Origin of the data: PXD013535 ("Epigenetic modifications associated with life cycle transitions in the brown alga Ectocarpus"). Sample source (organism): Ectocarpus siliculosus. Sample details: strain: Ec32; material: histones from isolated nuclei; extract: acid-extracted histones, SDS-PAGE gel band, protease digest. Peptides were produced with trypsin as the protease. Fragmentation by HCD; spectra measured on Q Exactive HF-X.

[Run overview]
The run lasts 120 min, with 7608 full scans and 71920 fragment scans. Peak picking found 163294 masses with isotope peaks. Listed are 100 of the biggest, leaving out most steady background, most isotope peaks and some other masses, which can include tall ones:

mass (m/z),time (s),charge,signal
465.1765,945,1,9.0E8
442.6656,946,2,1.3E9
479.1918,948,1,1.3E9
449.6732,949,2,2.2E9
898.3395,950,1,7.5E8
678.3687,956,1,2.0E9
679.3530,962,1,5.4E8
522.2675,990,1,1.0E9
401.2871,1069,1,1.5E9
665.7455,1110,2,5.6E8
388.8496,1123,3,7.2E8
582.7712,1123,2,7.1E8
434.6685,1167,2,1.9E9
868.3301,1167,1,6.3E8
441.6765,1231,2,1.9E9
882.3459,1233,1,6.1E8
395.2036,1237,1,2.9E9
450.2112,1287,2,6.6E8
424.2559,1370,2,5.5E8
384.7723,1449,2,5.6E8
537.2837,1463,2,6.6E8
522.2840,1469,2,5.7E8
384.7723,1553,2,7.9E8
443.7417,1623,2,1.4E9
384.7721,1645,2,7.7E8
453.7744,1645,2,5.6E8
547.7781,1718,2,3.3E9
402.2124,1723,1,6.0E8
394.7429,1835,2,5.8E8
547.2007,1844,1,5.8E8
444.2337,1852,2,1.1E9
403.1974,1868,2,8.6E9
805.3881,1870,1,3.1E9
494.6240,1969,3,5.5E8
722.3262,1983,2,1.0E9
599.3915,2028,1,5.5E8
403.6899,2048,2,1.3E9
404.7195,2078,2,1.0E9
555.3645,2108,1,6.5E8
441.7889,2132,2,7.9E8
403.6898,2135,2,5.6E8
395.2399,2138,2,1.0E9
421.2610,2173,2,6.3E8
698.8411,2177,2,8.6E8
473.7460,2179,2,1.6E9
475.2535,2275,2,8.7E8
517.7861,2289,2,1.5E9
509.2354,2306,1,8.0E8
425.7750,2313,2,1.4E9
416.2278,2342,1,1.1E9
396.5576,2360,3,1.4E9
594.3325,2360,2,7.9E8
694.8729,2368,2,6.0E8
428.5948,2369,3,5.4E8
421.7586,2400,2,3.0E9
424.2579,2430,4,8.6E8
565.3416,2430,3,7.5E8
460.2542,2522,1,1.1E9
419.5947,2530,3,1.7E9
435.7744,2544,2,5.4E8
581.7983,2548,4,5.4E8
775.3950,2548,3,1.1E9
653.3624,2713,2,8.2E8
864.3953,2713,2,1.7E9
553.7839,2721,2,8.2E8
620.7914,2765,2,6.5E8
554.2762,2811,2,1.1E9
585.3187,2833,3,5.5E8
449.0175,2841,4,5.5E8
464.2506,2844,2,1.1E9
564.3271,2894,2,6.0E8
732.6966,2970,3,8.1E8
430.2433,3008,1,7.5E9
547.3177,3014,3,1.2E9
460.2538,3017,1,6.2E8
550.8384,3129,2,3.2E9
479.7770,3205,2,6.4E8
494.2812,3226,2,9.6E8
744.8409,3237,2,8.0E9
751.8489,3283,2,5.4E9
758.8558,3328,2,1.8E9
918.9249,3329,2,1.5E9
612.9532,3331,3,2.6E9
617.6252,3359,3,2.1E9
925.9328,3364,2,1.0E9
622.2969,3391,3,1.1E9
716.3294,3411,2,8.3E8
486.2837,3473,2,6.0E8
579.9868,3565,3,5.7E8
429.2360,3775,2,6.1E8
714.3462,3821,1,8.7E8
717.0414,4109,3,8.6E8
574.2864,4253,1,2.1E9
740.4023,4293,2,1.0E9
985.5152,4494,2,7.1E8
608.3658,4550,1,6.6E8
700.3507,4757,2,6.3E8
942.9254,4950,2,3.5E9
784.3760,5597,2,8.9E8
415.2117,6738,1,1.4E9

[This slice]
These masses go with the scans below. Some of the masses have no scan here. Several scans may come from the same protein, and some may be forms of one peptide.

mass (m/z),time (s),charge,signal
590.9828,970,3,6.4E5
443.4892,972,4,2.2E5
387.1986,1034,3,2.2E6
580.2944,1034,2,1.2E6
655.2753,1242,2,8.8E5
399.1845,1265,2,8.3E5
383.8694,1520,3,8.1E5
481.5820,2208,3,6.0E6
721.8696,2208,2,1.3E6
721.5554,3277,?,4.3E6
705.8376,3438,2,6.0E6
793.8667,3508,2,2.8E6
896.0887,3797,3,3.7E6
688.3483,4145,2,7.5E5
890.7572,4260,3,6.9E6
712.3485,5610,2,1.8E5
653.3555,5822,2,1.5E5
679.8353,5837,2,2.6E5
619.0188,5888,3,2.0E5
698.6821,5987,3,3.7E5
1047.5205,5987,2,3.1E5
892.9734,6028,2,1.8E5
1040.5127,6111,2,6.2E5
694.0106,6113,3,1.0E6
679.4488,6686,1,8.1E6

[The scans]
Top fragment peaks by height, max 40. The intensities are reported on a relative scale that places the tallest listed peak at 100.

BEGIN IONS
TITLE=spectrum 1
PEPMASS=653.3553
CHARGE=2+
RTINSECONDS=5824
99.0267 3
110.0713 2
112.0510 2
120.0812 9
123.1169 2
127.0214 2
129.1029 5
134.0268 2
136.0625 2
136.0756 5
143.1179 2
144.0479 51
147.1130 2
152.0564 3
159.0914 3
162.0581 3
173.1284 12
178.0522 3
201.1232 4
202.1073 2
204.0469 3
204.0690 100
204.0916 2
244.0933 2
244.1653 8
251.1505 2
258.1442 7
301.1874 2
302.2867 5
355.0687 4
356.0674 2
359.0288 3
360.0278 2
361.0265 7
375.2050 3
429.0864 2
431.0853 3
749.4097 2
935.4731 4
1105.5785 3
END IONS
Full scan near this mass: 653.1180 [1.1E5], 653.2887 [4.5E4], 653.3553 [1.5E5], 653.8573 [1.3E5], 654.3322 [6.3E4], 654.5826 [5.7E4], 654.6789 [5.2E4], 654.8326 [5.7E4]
Fragment annotation: [(120.0812, "F immonium"), (129.1029, "y1-H2O"), (147.1130, "y1"), (159.0914, "W immonium"), (173.1284, "a2"), (201.1232, "b2"), (244.1653, "y2"), (258.1442, "b3"), (375.2050, "y3"), (749.4097, "y6"), (935.4731, "y7"), (1105.5785, "y9")]
Shortlist:
* SLGLWNLFMPK - 0.99

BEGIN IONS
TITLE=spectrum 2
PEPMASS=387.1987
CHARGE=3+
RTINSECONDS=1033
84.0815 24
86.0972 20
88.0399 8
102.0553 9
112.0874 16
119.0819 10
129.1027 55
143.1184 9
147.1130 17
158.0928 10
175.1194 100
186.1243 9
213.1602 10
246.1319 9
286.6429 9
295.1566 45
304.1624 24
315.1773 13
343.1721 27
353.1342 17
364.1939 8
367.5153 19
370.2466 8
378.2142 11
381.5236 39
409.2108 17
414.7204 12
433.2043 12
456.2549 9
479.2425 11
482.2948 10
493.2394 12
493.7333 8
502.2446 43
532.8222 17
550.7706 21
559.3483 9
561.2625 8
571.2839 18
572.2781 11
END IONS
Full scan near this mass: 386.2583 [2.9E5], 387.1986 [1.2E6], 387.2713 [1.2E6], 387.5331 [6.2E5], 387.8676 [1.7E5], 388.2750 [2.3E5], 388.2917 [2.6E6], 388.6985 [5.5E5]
Fragment annotation: [(86.0972, "L/I immonium"), (88.0399, "D immonium"), (102.0553, "E immonium"), (112.0874, "R-NH3 immonium"), (158.0928, "y1-NH3"), (175.1194, "y1"), (286.6429, "y4-NH3 2+"), (295.1566, "y4 2+"), (304.1624, "y2"), (315.1773, "a3"), (343.1721, "b3"), (364.1939, "b6 2+"), (381.5236, "precursor-NH3 3+"), (409.2108, "y6 2+"), (433.2043, "y3"), (456.2549, "b4"), (493.2394, "b8 2+"), (493.7333, "y8-NH3 2+"), (502.2446, "y8 2+"), (571.2839, "b5"), (572.2781, "y4-NH3")]
Shortlist:
* RGELDREER - 0.99

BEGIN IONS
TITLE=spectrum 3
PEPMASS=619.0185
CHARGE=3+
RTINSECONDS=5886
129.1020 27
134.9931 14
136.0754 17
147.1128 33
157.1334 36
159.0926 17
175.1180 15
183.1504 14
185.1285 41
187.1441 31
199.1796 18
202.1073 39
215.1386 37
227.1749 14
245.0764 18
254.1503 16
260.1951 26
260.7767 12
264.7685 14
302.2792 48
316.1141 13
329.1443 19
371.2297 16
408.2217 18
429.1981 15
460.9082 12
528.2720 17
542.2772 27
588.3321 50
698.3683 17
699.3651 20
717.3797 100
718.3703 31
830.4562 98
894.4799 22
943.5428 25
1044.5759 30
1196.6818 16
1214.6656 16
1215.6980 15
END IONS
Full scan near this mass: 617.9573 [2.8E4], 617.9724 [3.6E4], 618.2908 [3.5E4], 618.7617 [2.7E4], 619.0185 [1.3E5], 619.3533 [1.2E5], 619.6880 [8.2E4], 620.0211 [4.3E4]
Fragment annotation: no ion series assigned
Shortlist: no reliable match

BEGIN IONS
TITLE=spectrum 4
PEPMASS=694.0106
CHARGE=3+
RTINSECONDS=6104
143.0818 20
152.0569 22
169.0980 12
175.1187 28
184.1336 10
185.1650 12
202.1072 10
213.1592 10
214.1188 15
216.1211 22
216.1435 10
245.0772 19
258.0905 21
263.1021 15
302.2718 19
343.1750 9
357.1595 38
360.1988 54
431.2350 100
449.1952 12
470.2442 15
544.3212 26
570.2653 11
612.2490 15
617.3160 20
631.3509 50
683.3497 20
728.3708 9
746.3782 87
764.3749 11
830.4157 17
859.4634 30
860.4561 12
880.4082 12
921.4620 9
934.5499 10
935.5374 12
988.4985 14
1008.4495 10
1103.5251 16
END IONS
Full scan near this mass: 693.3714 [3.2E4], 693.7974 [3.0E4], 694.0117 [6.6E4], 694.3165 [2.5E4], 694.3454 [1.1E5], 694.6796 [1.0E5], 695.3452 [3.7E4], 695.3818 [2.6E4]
Fragment annotation: [(143.0818, "b2"), (169.0980, "internal AP"), (175.1187, "y1"), (185.1650, "internal VL-CO"), (213.1592, "internal VL"), (214.1188, "b3"), (216.1211, "y4 2+"), (245.0772, "internal DE"), (258.0905, "internal PC(cam)"), (263.1021, "internal FD"), (343.1750, "y3-NH3"), (357.1595, "internal PC(cam)V"), (360.1988, "y3"), (431.2350, "y4"), (470.2442, "internal PC(cam)VL"), (544.3212, "y5"), (570.2653, "b6"), (631.3509, "y6"), (683.3497, "b7"), (728.3708, "y7-H2O"), (746.3782, "y7"), (764.3749, "internal PC(cam)VLFF"), (830.4157, "b8"), (859.4634, "y8"), (988.4985, "y9"), (1103.5251, "y10")]
Shortlist:
* AAAPC(cam)VLFFDELDSIAGQR - 0.99

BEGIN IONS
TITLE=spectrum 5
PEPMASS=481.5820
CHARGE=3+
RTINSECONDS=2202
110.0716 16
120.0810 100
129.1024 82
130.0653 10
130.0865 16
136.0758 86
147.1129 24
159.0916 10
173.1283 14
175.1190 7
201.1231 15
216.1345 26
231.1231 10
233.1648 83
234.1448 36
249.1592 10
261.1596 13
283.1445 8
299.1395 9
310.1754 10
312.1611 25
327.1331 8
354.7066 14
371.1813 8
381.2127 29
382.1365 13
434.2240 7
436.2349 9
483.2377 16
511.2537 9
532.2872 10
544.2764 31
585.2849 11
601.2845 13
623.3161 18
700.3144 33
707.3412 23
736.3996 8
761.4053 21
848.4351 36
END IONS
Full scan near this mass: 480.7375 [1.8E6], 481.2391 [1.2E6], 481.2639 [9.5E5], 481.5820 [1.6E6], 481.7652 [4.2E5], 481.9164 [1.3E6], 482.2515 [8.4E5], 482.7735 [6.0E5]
Fragment annotation: [(110.0716, "H immonium"), (120.0810, "F immonium"), (129.1024, "y1-H2O"), (130.0865, "y1-NH3"), (136.0758, "Y immonium"), (147.1129, "y1"), (216.1345, "y2-H2O"), (234.1448, "y2"), (299.1395, "internal YY-CO"), (312.1611, "b5 2+"), (327.1331, "internal YY"), (381.2127, "y3"), (382.1365, "internal HED"), (544.2764, "y4"), (601.2845, "y9 2+"), (623.3161, "b5"), (707.3412, "y5"), (736.3996, "b6")]
Shortlist:
* IKHEDIYYFSK - 0.99

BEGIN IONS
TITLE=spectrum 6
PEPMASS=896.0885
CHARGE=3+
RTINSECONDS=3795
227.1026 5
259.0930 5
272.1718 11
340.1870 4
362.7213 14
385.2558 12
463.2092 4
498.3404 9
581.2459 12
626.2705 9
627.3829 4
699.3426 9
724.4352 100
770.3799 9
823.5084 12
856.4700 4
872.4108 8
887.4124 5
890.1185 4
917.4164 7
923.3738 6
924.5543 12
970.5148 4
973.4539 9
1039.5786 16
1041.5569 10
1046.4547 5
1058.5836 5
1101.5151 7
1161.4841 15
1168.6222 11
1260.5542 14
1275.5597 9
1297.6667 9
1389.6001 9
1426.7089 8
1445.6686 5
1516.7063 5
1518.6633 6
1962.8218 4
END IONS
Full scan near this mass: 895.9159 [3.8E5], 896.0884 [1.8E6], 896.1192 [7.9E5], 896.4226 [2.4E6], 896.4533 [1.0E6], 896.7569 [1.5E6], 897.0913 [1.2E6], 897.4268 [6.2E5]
Fragment annotation: [(227.1026, "internal PE"), (259.0930, "internal EE"), (272.1718, "y2"), (340.1870, "internal PEI"), (362.7213, "y6 2+"), (385.2558, "y3"), (498.3404, "y4"), (581.2459, "b11 2+"), (627.3829, "y5"), (699.3426, "b7"), (724.4352, "y6"), (770.3799, "b8"), (823.5084, "y7"), (917.4164, "b9"), (923.3738, "b17-H2O 2+"), (924.5543, "y8"), (1039.5786, "y9"), (1046.4547, "b10"), (1161.4841, "b11"), (1168.6222, "y10"), (1260.5542, "b12"), (1297.6667, "y11"), (1389.6001, "b13"), (1426.7089, "y12"), (1962.8218, "b18")]
Shortlist:
* LRGEAGDAM(ox)EDVEEEDTVPEILPR - 0.99

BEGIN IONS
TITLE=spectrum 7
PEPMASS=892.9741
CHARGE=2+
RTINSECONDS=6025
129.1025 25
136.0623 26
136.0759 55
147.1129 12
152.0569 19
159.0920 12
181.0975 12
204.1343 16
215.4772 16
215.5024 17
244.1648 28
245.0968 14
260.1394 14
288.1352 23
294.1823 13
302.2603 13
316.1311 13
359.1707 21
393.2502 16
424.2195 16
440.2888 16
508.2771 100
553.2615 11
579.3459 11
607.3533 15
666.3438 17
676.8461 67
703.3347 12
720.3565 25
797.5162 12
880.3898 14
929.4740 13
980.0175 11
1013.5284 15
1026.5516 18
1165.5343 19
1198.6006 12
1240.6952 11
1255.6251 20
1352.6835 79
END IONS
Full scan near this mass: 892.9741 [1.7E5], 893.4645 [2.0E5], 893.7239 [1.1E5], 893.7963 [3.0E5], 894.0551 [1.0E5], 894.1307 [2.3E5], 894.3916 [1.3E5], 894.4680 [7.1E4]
Fragment annotation: [(129.1025, "y1-H2O"), (147.1129, "y1"), (159.0920, "W immonium"), (244.1648, "y2"), (260.1394, "a2"), (288.1352, "b2"), (359.1707, "b3"), (440.2888, "y4"), (1026.5516, "y9"), (1240.6952, "y11")]
Shortlist:
* TWAWTLWEASLPVPK - 0.99
Probably co-isolated: LSEYNLPPVVDVPGGFNTLLEGYGK/3 at m/z 893.46, with y2 204.1343, y4 424.2195, y5 553.2615, y6 666.3438, b6 720.3565, b9 1013.5284, y12 1255.6251, y13 1352.6835

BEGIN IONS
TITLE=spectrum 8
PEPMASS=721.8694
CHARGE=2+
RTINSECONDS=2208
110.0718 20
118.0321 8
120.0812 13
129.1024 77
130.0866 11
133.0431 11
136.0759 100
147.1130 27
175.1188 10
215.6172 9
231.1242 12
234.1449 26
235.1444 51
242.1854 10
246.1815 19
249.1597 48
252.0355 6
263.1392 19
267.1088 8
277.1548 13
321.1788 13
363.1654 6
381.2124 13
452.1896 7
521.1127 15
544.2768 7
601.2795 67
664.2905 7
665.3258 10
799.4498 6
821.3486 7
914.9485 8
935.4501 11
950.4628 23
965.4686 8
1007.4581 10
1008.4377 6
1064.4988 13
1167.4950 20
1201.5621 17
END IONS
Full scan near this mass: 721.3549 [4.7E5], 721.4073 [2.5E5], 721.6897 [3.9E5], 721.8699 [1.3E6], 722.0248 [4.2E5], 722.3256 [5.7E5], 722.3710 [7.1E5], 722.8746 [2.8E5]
Same neutral mass as scan 5, in a different charge state and at about the same time. Shared peaks include scan 5's y1, y2, y3, y4 and y9 2+.
Fragment annotation: [(110.0718, "H immonium"), (120.0812, "F immonium"), (129.1024, "y1-H2O"), (130.0866, "y1-NH3"), (136.0759, "Y immonium"), (147.1130, "y1"), (234.1449, "y2"), (242.1854, "b2"), (249.1597, "internal IY-CO"), (267.1088, "internal HE"), (277.1548, "internal IY"), (381.2124, "y3"), (544.2768, "y4"), (601.2795, "y9 2+"), (665.3258, "y10 2+"), (935.4501, "y7"), (1064.4988, "y8"), (1201.5621, "y9")]
Shortlist:
* IKHEDIYYFSK - 0.99

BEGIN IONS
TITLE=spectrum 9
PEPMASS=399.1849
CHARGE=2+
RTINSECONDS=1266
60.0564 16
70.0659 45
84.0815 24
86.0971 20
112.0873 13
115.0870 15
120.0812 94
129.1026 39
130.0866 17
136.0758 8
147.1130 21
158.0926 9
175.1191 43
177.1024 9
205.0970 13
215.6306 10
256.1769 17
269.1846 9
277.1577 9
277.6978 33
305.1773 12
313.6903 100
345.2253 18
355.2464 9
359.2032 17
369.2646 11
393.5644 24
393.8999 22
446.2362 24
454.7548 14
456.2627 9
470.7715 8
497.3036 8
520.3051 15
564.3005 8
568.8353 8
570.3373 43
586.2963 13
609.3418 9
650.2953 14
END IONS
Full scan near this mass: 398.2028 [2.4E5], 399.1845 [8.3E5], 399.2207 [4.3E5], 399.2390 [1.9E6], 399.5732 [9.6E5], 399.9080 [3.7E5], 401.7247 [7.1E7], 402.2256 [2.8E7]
Fragment annotation: [(70.0659, "P immonium"), (112.0873, "R-NH3 immonium"), (120.0812, "F immonium"), (158.0926, "y1-NH3"), (175.1191, "y1"), (177.1024, "a2"), (205.0970, "b2"), (359.2032, "y3"), (446.2362, "y4"), (586.2963, "y6-CH4SO"), (650.2953, "y6")]
Shortlist:
* FGM(ox)SPSR - 0.99

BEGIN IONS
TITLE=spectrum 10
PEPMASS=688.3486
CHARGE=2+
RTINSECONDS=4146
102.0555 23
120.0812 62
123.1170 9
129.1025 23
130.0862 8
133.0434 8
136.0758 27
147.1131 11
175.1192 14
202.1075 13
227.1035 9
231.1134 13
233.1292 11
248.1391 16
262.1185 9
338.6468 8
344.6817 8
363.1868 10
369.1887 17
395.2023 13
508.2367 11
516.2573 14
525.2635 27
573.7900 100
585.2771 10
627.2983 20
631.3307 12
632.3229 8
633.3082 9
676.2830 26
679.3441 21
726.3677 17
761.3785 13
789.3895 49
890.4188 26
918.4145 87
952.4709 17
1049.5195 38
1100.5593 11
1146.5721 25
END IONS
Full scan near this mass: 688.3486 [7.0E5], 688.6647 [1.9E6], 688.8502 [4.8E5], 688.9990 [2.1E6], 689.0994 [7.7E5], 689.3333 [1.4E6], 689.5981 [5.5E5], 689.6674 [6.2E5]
Fragment annotation: [(102.0555, "E immonium"), (120.0812, "F immonium"), (129.1025, "y1-H2O"), (130.0862, "y1-NH3"), (136.0758, "Y immonium"), (147.1131, "y1"), (248.1391, "a2"), (363.1868, "y3"), (508.2367, "y4-H2O"), (627.2983, "y5"), (632.3229, "b5-H2O"), (633.3082, "b5-NH3"), (679.3441, "precursor-H2O 2+"), (726.3677, "y6")]
Shortlist:
* QFFNLVTYSEK - 0.99

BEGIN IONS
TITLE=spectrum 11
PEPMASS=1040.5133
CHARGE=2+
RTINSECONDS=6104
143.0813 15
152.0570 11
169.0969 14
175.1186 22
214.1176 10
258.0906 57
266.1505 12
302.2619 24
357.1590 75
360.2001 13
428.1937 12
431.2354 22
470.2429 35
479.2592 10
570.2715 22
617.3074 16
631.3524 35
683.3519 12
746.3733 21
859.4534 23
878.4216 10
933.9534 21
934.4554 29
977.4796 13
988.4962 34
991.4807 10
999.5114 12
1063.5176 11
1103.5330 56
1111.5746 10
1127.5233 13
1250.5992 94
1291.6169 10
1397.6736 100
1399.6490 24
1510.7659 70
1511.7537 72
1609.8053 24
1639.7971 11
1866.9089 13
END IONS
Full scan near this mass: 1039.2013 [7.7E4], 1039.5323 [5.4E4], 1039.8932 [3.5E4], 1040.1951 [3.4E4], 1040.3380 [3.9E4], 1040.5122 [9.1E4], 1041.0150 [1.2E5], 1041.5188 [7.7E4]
The same neutral mass as scan 4, in a different charge state and at about the same time. The peaks in common include scan 4's y1, y3, y4, y6, y7, y8, y9 and y10.
Fragment annotation: [(143.0813, "b2"), (169.0969, "internal AP"), (175.1186, "y1"), (214.1176, "b3"), (258.0906, "internal PC(cam)"), (357.1590, "internal PC(cam)V"), (360.2001, "y3"), (428.1937, "internal APC(cam)V"), (431.2354, "y4"), (470.2429, "internal PC(cam)VL"), (570.2715, "b6"), (617.3074, "internal PC(cam)VLF"), (631.3524, "y6"), (683.3519, "b7"), (746.3733, "y7"), (859.4534, "y8"), (933.9534, "y16 2+"), (934.4554, "y16 2+ iso1"), (977.4796, "b9"), (988.4962, "y9"), (1103.5330, "y10"), (1250.5992, "y11"), (1397.6736, "y12"), (1510.7659, "y13"), (1609.8053, "y14"), (1866.9089, "y16")]
Shortlist:
* AAAPC(cam)VLFFDELDSIAGQR - 0.99

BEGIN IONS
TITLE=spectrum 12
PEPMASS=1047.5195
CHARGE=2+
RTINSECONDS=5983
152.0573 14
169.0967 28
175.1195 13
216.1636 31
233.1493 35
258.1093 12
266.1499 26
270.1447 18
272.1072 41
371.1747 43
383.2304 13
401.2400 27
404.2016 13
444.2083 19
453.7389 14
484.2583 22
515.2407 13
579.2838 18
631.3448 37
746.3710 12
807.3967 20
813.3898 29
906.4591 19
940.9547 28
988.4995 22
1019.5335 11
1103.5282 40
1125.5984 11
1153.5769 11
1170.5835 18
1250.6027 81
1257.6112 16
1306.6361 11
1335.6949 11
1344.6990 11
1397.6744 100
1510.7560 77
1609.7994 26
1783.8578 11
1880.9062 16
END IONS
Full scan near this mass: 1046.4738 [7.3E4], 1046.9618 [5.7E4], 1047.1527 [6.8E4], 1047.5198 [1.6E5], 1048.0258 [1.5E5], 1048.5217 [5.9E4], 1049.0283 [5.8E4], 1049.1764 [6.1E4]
Compared with scan 11, the neutral mass is about 14.01 Da heavier. Shared peaks include scan 11's y6, y7, y9, y10, y11, y12, y13 and y14. Moved by the same mass, divided by the ion's charge: that scan's y16 to 1880.9062, y16 2+ to 940.9547.
Fragment annotation: [(169.0967, "internal AP"), (175.1195, "y1"), (272.1072, "internal PC(pam)"), (371.1747, "internal PC(pam)V"), (484.2583, "internal PC(pam)VL"), (631.3448, "y6"), (746.3710, "y7"), (940.9547, "y16 2+"), (988.4995, "y9"), (1103.5282, "y10"), (1250.6027, "y11"), (1397.6744, "y12"), (1510.7560, "y13"), (1609.7994, "y14"), (1783.8578, "y15"), (1880.9062, "y16")]
Shortlist:
* AAAPC(pam)VLFFDELDSIAGQR - 0.90

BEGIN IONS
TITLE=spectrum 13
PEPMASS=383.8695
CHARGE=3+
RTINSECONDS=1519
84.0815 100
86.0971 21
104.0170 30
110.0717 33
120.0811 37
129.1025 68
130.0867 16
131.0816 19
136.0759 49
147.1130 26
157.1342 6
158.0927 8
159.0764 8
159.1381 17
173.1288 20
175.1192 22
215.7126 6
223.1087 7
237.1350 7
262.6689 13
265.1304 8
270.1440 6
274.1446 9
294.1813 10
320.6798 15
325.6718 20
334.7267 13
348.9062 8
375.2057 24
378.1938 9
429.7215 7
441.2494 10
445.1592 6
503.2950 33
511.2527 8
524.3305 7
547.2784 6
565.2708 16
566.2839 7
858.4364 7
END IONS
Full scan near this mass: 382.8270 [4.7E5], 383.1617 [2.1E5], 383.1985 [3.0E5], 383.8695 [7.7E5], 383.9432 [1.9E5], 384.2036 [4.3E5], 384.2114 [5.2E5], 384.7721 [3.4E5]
Fragment annotation: [(84.0815, "K-NH3 immonium"), (120.0811, "F immonium"), (129.1025, "y1-H2O"), (130.0867, "y1-NH3"), (136.0759, "Y immonium"), (147.1130, "y1"), (294.1813, "y2"), (378.1938, "precursor-NH3 3+"), (429.7215, "y7 2+"), (441.2494, "y3"), (511.2527, "y8 2+"), (858.4364, "y7")]
Shortlist:
* KYSSDKFFK - 0.99

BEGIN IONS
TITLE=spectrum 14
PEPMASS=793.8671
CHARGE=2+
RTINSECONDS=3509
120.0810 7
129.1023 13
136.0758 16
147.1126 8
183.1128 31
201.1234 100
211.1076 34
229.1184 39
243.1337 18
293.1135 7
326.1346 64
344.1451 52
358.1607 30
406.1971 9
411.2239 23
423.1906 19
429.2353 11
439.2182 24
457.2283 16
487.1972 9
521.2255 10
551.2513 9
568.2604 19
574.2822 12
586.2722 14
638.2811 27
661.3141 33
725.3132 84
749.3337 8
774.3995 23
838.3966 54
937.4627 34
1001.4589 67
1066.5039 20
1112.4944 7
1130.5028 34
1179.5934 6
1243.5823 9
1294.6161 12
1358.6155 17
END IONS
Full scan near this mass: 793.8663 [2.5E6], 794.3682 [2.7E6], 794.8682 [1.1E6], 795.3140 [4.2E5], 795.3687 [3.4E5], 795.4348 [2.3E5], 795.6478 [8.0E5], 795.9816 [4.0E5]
Fragment annotation: [(129.1023, "y1-H2O"), (136.0758, "Y immonium"), (147.1126, "y1"), (201.1234, "a2"), (211.1076, "b2-H2O"), (229.1184, "b2"), (243.1337, "internal LE"), (293.1135, "internal EY"), (326.1346, "b3-H2O"), (344.1451, "b3"), (358.1607, "internal DLE"), (406.1971, "internal LEY"), (423.1906, "y3"), (429.2353, "a4"), (439.2182, "b4-H2O"), (457.2283, "b4"), (521.2255, "internal DLEY"), (551.2513, "y4"), (568.2604, "b5-H2O"), (574.2822, "y5-CH4SO"), (586.2722, "b5"), (638.2811, "y5"), (661.3141, "y6-CH4SO"), (725.3132, "y6"), (749.3337, "b6"), (774.3995, "y7-CH4SO"), (838.3966, "y7"), (937.4627, "y8-CH4SO"), (1001.4589, "y8"), (1066.5039, "y9-CH4SO"), (1112.4944, "y9-H2O"), (1130.5028, "y9"), (1179.5934, "y10-CH4SO"), (1243.5823, "y10"), (1294.6161, "y11-CH4SO"), (1358.6155, "y11")]
Shortlist:
* EVDLEYLSSQM(ox)EK - 0.99

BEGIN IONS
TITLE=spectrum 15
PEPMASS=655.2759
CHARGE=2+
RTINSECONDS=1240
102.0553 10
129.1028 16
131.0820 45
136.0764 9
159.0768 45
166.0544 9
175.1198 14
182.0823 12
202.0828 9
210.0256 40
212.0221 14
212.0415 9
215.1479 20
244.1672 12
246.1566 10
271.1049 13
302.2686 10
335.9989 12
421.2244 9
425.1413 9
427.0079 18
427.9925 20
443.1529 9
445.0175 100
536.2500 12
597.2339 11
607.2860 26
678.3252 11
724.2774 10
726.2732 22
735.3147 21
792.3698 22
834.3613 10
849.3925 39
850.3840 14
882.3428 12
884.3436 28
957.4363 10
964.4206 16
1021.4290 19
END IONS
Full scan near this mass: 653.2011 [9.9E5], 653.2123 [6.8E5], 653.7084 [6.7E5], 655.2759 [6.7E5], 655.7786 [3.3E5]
Fragment annotation: [(102.0553, "y1-CH4SO"), (166.0544, "y1"), (202.0828, "b3"), (271.1049, "b4-H2O"), (421.2244, "y3"), (443.1529, "b6-H2O"), (536.2500, "y4"), (607.2860, "y5"), (678.3252, "y6"), (792.3698, "y8"), (849.3925, "y9"), (957.4363, "y11-CH4SO"), (964.4206, "y10"), (1021.4290, "y11")]
Shortlist:
* GGSSGDGGGAADRVM(ox) - 0.99

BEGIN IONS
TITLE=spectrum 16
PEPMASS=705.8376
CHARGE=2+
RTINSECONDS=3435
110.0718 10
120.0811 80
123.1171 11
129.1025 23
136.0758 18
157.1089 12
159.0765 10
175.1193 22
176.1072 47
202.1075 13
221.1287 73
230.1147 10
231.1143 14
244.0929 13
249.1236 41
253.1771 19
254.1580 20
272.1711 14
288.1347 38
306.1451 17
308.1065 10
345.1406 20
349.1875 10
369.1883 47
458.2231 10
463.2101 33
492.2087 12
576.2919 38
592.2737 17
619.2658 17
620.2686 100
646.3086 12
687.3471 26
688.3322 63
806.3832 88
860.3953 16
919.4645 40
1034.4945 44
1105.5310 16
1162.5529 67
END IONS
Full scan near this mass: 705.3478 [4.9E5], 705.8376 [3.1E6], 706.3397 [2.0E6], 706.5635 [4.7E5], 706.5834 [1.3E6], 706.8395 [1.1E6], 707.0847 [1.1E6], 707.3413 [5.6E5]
Fragment annotation: [(120.0811, "F immonium"), (157.1089, "y1-H2O"), (159.0765, "internal TG"), (175.1193, "y1"), (221.1287, "a2"), (230.1147, "internal TGA"), (231.1143, "b2-H2O"), (244.0929, "internal GAD"), (249.1236, "b2"), (288.1347, "b3-H2O"), (306.1451, "b3"), (345.1406, "internal TGAD"), (463.2101, "y3"), (492.2087, "b5"), (576.2919, "y4"), (688.3322, "b7-H2O"), (806.3832, "y6"), (919.4645, "y7"), (1034.4945, "y8"), (1105.5310, "y9"), (1162.5529, "y10")]
Shortlist:
* FTGADLTEIC(cam)QR - 0.99

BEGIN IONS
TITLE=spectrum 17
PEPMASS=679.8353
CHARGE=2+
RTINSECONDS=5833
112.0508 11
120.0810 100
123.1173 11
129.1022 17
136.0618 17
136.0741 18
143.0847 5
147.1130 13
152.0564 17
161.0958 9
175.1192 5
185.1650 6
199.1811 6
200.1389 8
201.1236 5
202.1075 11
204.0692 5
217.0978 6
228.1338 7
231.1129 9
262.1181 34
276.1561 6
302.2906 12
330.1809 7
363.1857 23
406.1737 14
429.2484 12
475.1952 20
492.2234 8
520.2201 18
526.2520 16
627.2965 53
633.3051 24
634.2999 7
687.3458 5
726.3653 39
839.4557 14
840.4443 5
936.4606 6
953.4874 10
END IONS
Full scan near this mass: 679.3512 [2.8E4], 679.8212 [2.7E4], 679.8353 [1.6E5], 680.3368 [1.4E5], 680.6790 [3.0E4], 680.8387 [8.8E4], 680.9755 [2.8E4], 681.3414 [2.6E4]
Against scan 10, the neutral mass is about 17.03 Da lighter. Recurring here: that scan's y1, y3, y5 and y6.
Fragment annotation: [(120.0810, "F immonium"), (129.1022, "y1-H2O"), (136.0741, "Y immonium"), (147.1130, "y1"), (200.1389, "internal NL-CO"), (201.1236, "internal VT"), (228.1338, "internal NL"), (231.1129, "a2"), (262.1181, "internal FN"), (276.1561, "y2"), (363.1857, "y3"), (406.1737, "b3"), (492.2234, "a4"), (520.2201, "b4"), (526.2520, "y4"), (627.2965, "y5"), (633.3051, "b5"), (726.3653, "y6"), (839.4557, "y7"), (936.4606, "y8-NH3"), (953.4874, "y8")]
Shortlist:
* (pyro)-QFFNLVTYSEK - 0.99

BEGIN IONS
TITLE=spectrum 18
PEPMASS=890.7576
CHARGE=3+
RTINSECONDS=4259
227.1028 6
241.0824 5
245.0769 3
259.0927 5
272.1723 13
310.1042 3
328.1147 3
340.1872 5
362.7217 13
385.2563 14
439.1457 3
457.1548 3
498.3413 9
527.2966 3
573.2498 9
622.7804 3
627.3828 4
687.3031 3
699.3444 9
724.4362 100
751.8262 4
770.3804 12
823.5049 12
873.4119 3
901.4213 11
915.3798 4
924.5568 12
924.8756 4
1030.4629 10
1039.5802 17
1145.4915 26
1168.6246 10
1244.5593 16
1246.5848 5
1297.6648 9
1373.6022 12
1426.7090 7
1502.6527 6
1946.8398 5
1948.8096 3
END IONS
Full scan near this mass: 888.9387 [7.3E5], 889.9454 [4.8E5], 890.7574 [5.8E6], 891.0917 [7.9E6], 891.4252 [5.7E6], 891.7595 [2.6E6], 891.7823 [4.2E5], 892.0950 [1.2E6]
Against scan 6, this peptide measures about 15.99 Da lighter. Shared peaks include that scan's y6, y6 2+, y7, y8, y9, y10, y11 and y12. Moved by the same mass, divided by the ion's charge: scan 6's b9 to 901.4213, b10 to 1030.4629, b11 to 1145.4915, b11 2+ to 573.2498, b12 to 1244.5593.
Fragment annotation: [(227.1028, "internal PE"), (241.0824, "internal EE-H2O"), (245.0769, "internal ED"), (259.0927, "internal EE"), (272.1723, "y2"), (340.1872, "internal PEI"), (362.7217, "y6 2+"), (385.2563, "y3"), (498.3413, "y4"), (527.2966, "b5"), (573.2498, "b11 2+"), (622.7804, "b12 2+"), (627.3828, "y5"), (687.3031, "b13 2+"), (699.3444, "b7"), (724.4362, "y6"), (751.8262, "b14 2+"), (770.3804, "b8"), (823.5049, "y7"), (901.4213, "b9"), (915.3798, "b17-H2O 2+"), (924.5568, "y8"), (1030.4629, "b10"), (1039.5802, "y9"), (1145.4915, "b11"), (1168.6246, "y10"), (1244.5593, "b12"), (1297.6648, "y11"), (1373.6022, "b13"), (1426.7090, "y12"), (1502.6527, "b14"), (1946.8398, "b18")]
Shortlist:
* LRGEAGDAMEDVEEEDTVPEILPR - 0.99

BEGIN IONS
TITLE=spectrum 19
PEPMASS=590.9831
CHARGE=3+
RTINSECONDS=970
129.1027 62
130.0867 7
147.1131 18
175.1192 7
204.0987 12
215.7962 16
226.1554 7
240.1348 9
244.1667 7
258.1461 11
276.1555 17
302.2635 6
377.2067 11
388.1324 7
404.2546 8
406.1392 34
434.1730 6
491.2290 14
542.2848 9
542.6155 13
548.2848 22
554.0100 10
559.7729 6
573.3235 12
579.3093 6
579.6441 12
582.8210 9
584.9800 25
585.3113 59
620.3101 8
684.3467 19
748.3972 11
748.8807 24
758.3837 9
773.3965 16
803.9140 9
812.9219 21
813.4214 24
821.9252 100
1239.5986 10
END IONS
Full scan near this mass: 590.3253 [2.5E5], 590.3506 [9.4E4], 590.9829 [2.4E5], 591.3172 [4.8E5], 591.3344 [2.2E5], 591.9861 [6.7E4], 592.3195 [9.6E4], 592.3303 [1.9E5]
Fragment annotation: [(129.1027, "y1-H2O"), (130.0867, "y1-NH3"), (147.1131, "y1"), (226.1554, "b2"), (258.1461, "y2-H2O"), (276.1555, "y2"), (404.2546, "y3"), (548.2848, "y13 3+"), (584.9800, "precursor-H2O 3+"), (585.3113, "precursor-NH3 3+"), (620.3101, "b10 2+"), (684.3467, "b11 2+"), (748.3972, "b12 2+"), (773.3965, "y12 2+"), (803.9140, "b13-H2O 2+"), (812.9219, "b13 2+"), (813.4214, "b13 2+ iso1"), (821.9252, "y13 2+"), (1239.5986, "b10")]
Shortlist:
* KPNIEREENEKKEK - 0.90

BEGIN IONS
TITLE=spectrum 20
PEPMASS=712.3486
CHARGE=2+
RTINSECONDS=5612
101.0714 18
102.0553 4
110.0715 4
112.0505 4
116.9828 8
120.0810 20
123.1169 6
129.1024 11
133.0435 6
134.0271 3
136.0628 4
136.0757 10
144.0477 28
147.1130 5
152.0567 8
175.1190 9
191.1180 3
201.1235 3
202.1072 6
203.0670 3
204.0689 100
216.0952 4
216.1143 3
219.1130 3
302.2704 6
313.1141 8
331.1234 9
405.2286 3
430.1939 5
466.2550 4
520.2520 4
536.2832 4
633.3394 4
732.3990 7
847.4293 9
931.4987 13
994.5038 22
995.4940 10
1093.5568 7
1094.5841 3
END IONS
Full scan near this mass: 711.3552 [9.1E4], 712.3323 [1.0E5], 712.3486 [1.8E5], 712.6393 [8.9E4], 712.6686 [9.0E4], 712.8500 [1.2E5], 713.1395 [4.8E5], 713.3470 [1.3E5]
Fragment annotation: [(101.0714, "Q immonium"), (120.0810, "F immonium"), (175.1190, "y1"), (203.0670, "b2"), (313.1141, "b3-H2O"), (331.1234, "b3"), (405.2286, "y3"), (430.1939, "b4"), (520.2520, "y4"), (633.3394, "y5"), (732.3990, "y6"), (847.4293, "y7"), (994.5038, "y8"), (1093.5568, "y9")]
Shortlist:
* DSQVFDVLDMVR - 0.99

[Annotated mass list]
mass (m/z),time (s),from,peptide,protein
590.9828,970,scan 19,KPNIEREENEKKEK,ilvB
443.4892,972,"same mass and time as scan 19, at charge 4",KPNIEREENEKKEK,ilvB
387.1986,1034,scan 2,RGELDREER,ilvB
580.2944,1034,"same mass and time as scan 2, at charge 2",RGELDREER,ilvB
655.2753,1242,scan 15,GGSSGDGGGAADRVM(ox),Uncharacterized protein (D8LBW0)
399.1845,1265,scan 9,FGM(ox)SPSR,Uncharacterized protein (D8LBW0)
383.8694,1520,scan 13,KYSSDKFFK,ilvB
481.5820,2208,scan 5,IKHEDIYYFSK,ilvB
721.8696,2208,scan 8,IKHEDIYYFSK,ilvB
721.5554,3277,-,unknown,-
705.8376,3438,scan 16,FTGADLTEIC(cam)QR,Uncharacterized protein (D8LBW0)
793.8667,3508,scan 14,EVDLEYLSSQM(ox)EK,Uncharacterized protein (D8LBW0)
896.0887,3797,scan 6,LRGEAGDAM(ox)EDVEEEDTVPEILPR,Uncharacterized protein (D8LBW0)
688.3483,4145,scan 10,QFFNLVTYSEK,ilvB
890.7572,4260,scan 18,LRGEAGDAMEDVEEEDTVPEILPR,Uncharacterized protein (D8LBW0)
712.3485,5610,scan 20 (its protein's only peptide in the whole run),DSQVFDVLDMVR,protein xylosyltransferase (D8LMY0) (rests on one peptide)
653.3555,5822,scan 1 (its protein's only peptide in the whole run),SLGLWNLFMPK,Acyl-CoA dehydrogenase (D7FRX3) (rests on one peptide)
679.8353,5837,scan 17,(pyro)-QFFNLVTYSEK,ilvB
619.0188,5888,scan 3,unknown,-
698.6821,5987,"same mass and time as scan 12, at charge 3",AAAPC(pam)VLFFDELDSIAGQR,Uncharacterized protein (D8LBW0)
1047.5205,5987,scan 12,AAAPC(pam)VLFFDELDSIAGQR,Uncharacterized protein (D8LBW0)
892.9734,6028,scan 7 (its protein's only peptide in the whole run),TWAWTLWEASLPVPK,sulfite oxidase (D7G747) (rests on one peptide)
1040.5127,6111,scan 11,AAAPC(cam)VLFFDELDSIAGQR,Uncharacterized protein (D8LBW0)
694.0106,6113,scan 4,AAAPC(cam)VLFFDELDSIAGQR,Uncharacterized protein (D8LBW0)
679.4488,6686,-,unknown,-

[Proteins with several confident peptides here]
- Scans 2, 5, 8, 10, 13, 17 and 19: 5 peptides of Acetolactate synthase (ilvB, D1J6Z9). These scans cover residues 17-52, 61-69 and 75-83 of its 735 residues.
- Scans 4, 6, 9, 11, 12, 14, 15, 16 and 18: 6 peptides of Uncharacterized protein (Esi_0010_0010, D8LBW0). These scans cover residues 526-532, 588-621, 689-713 and 732-755 of its 831 residues.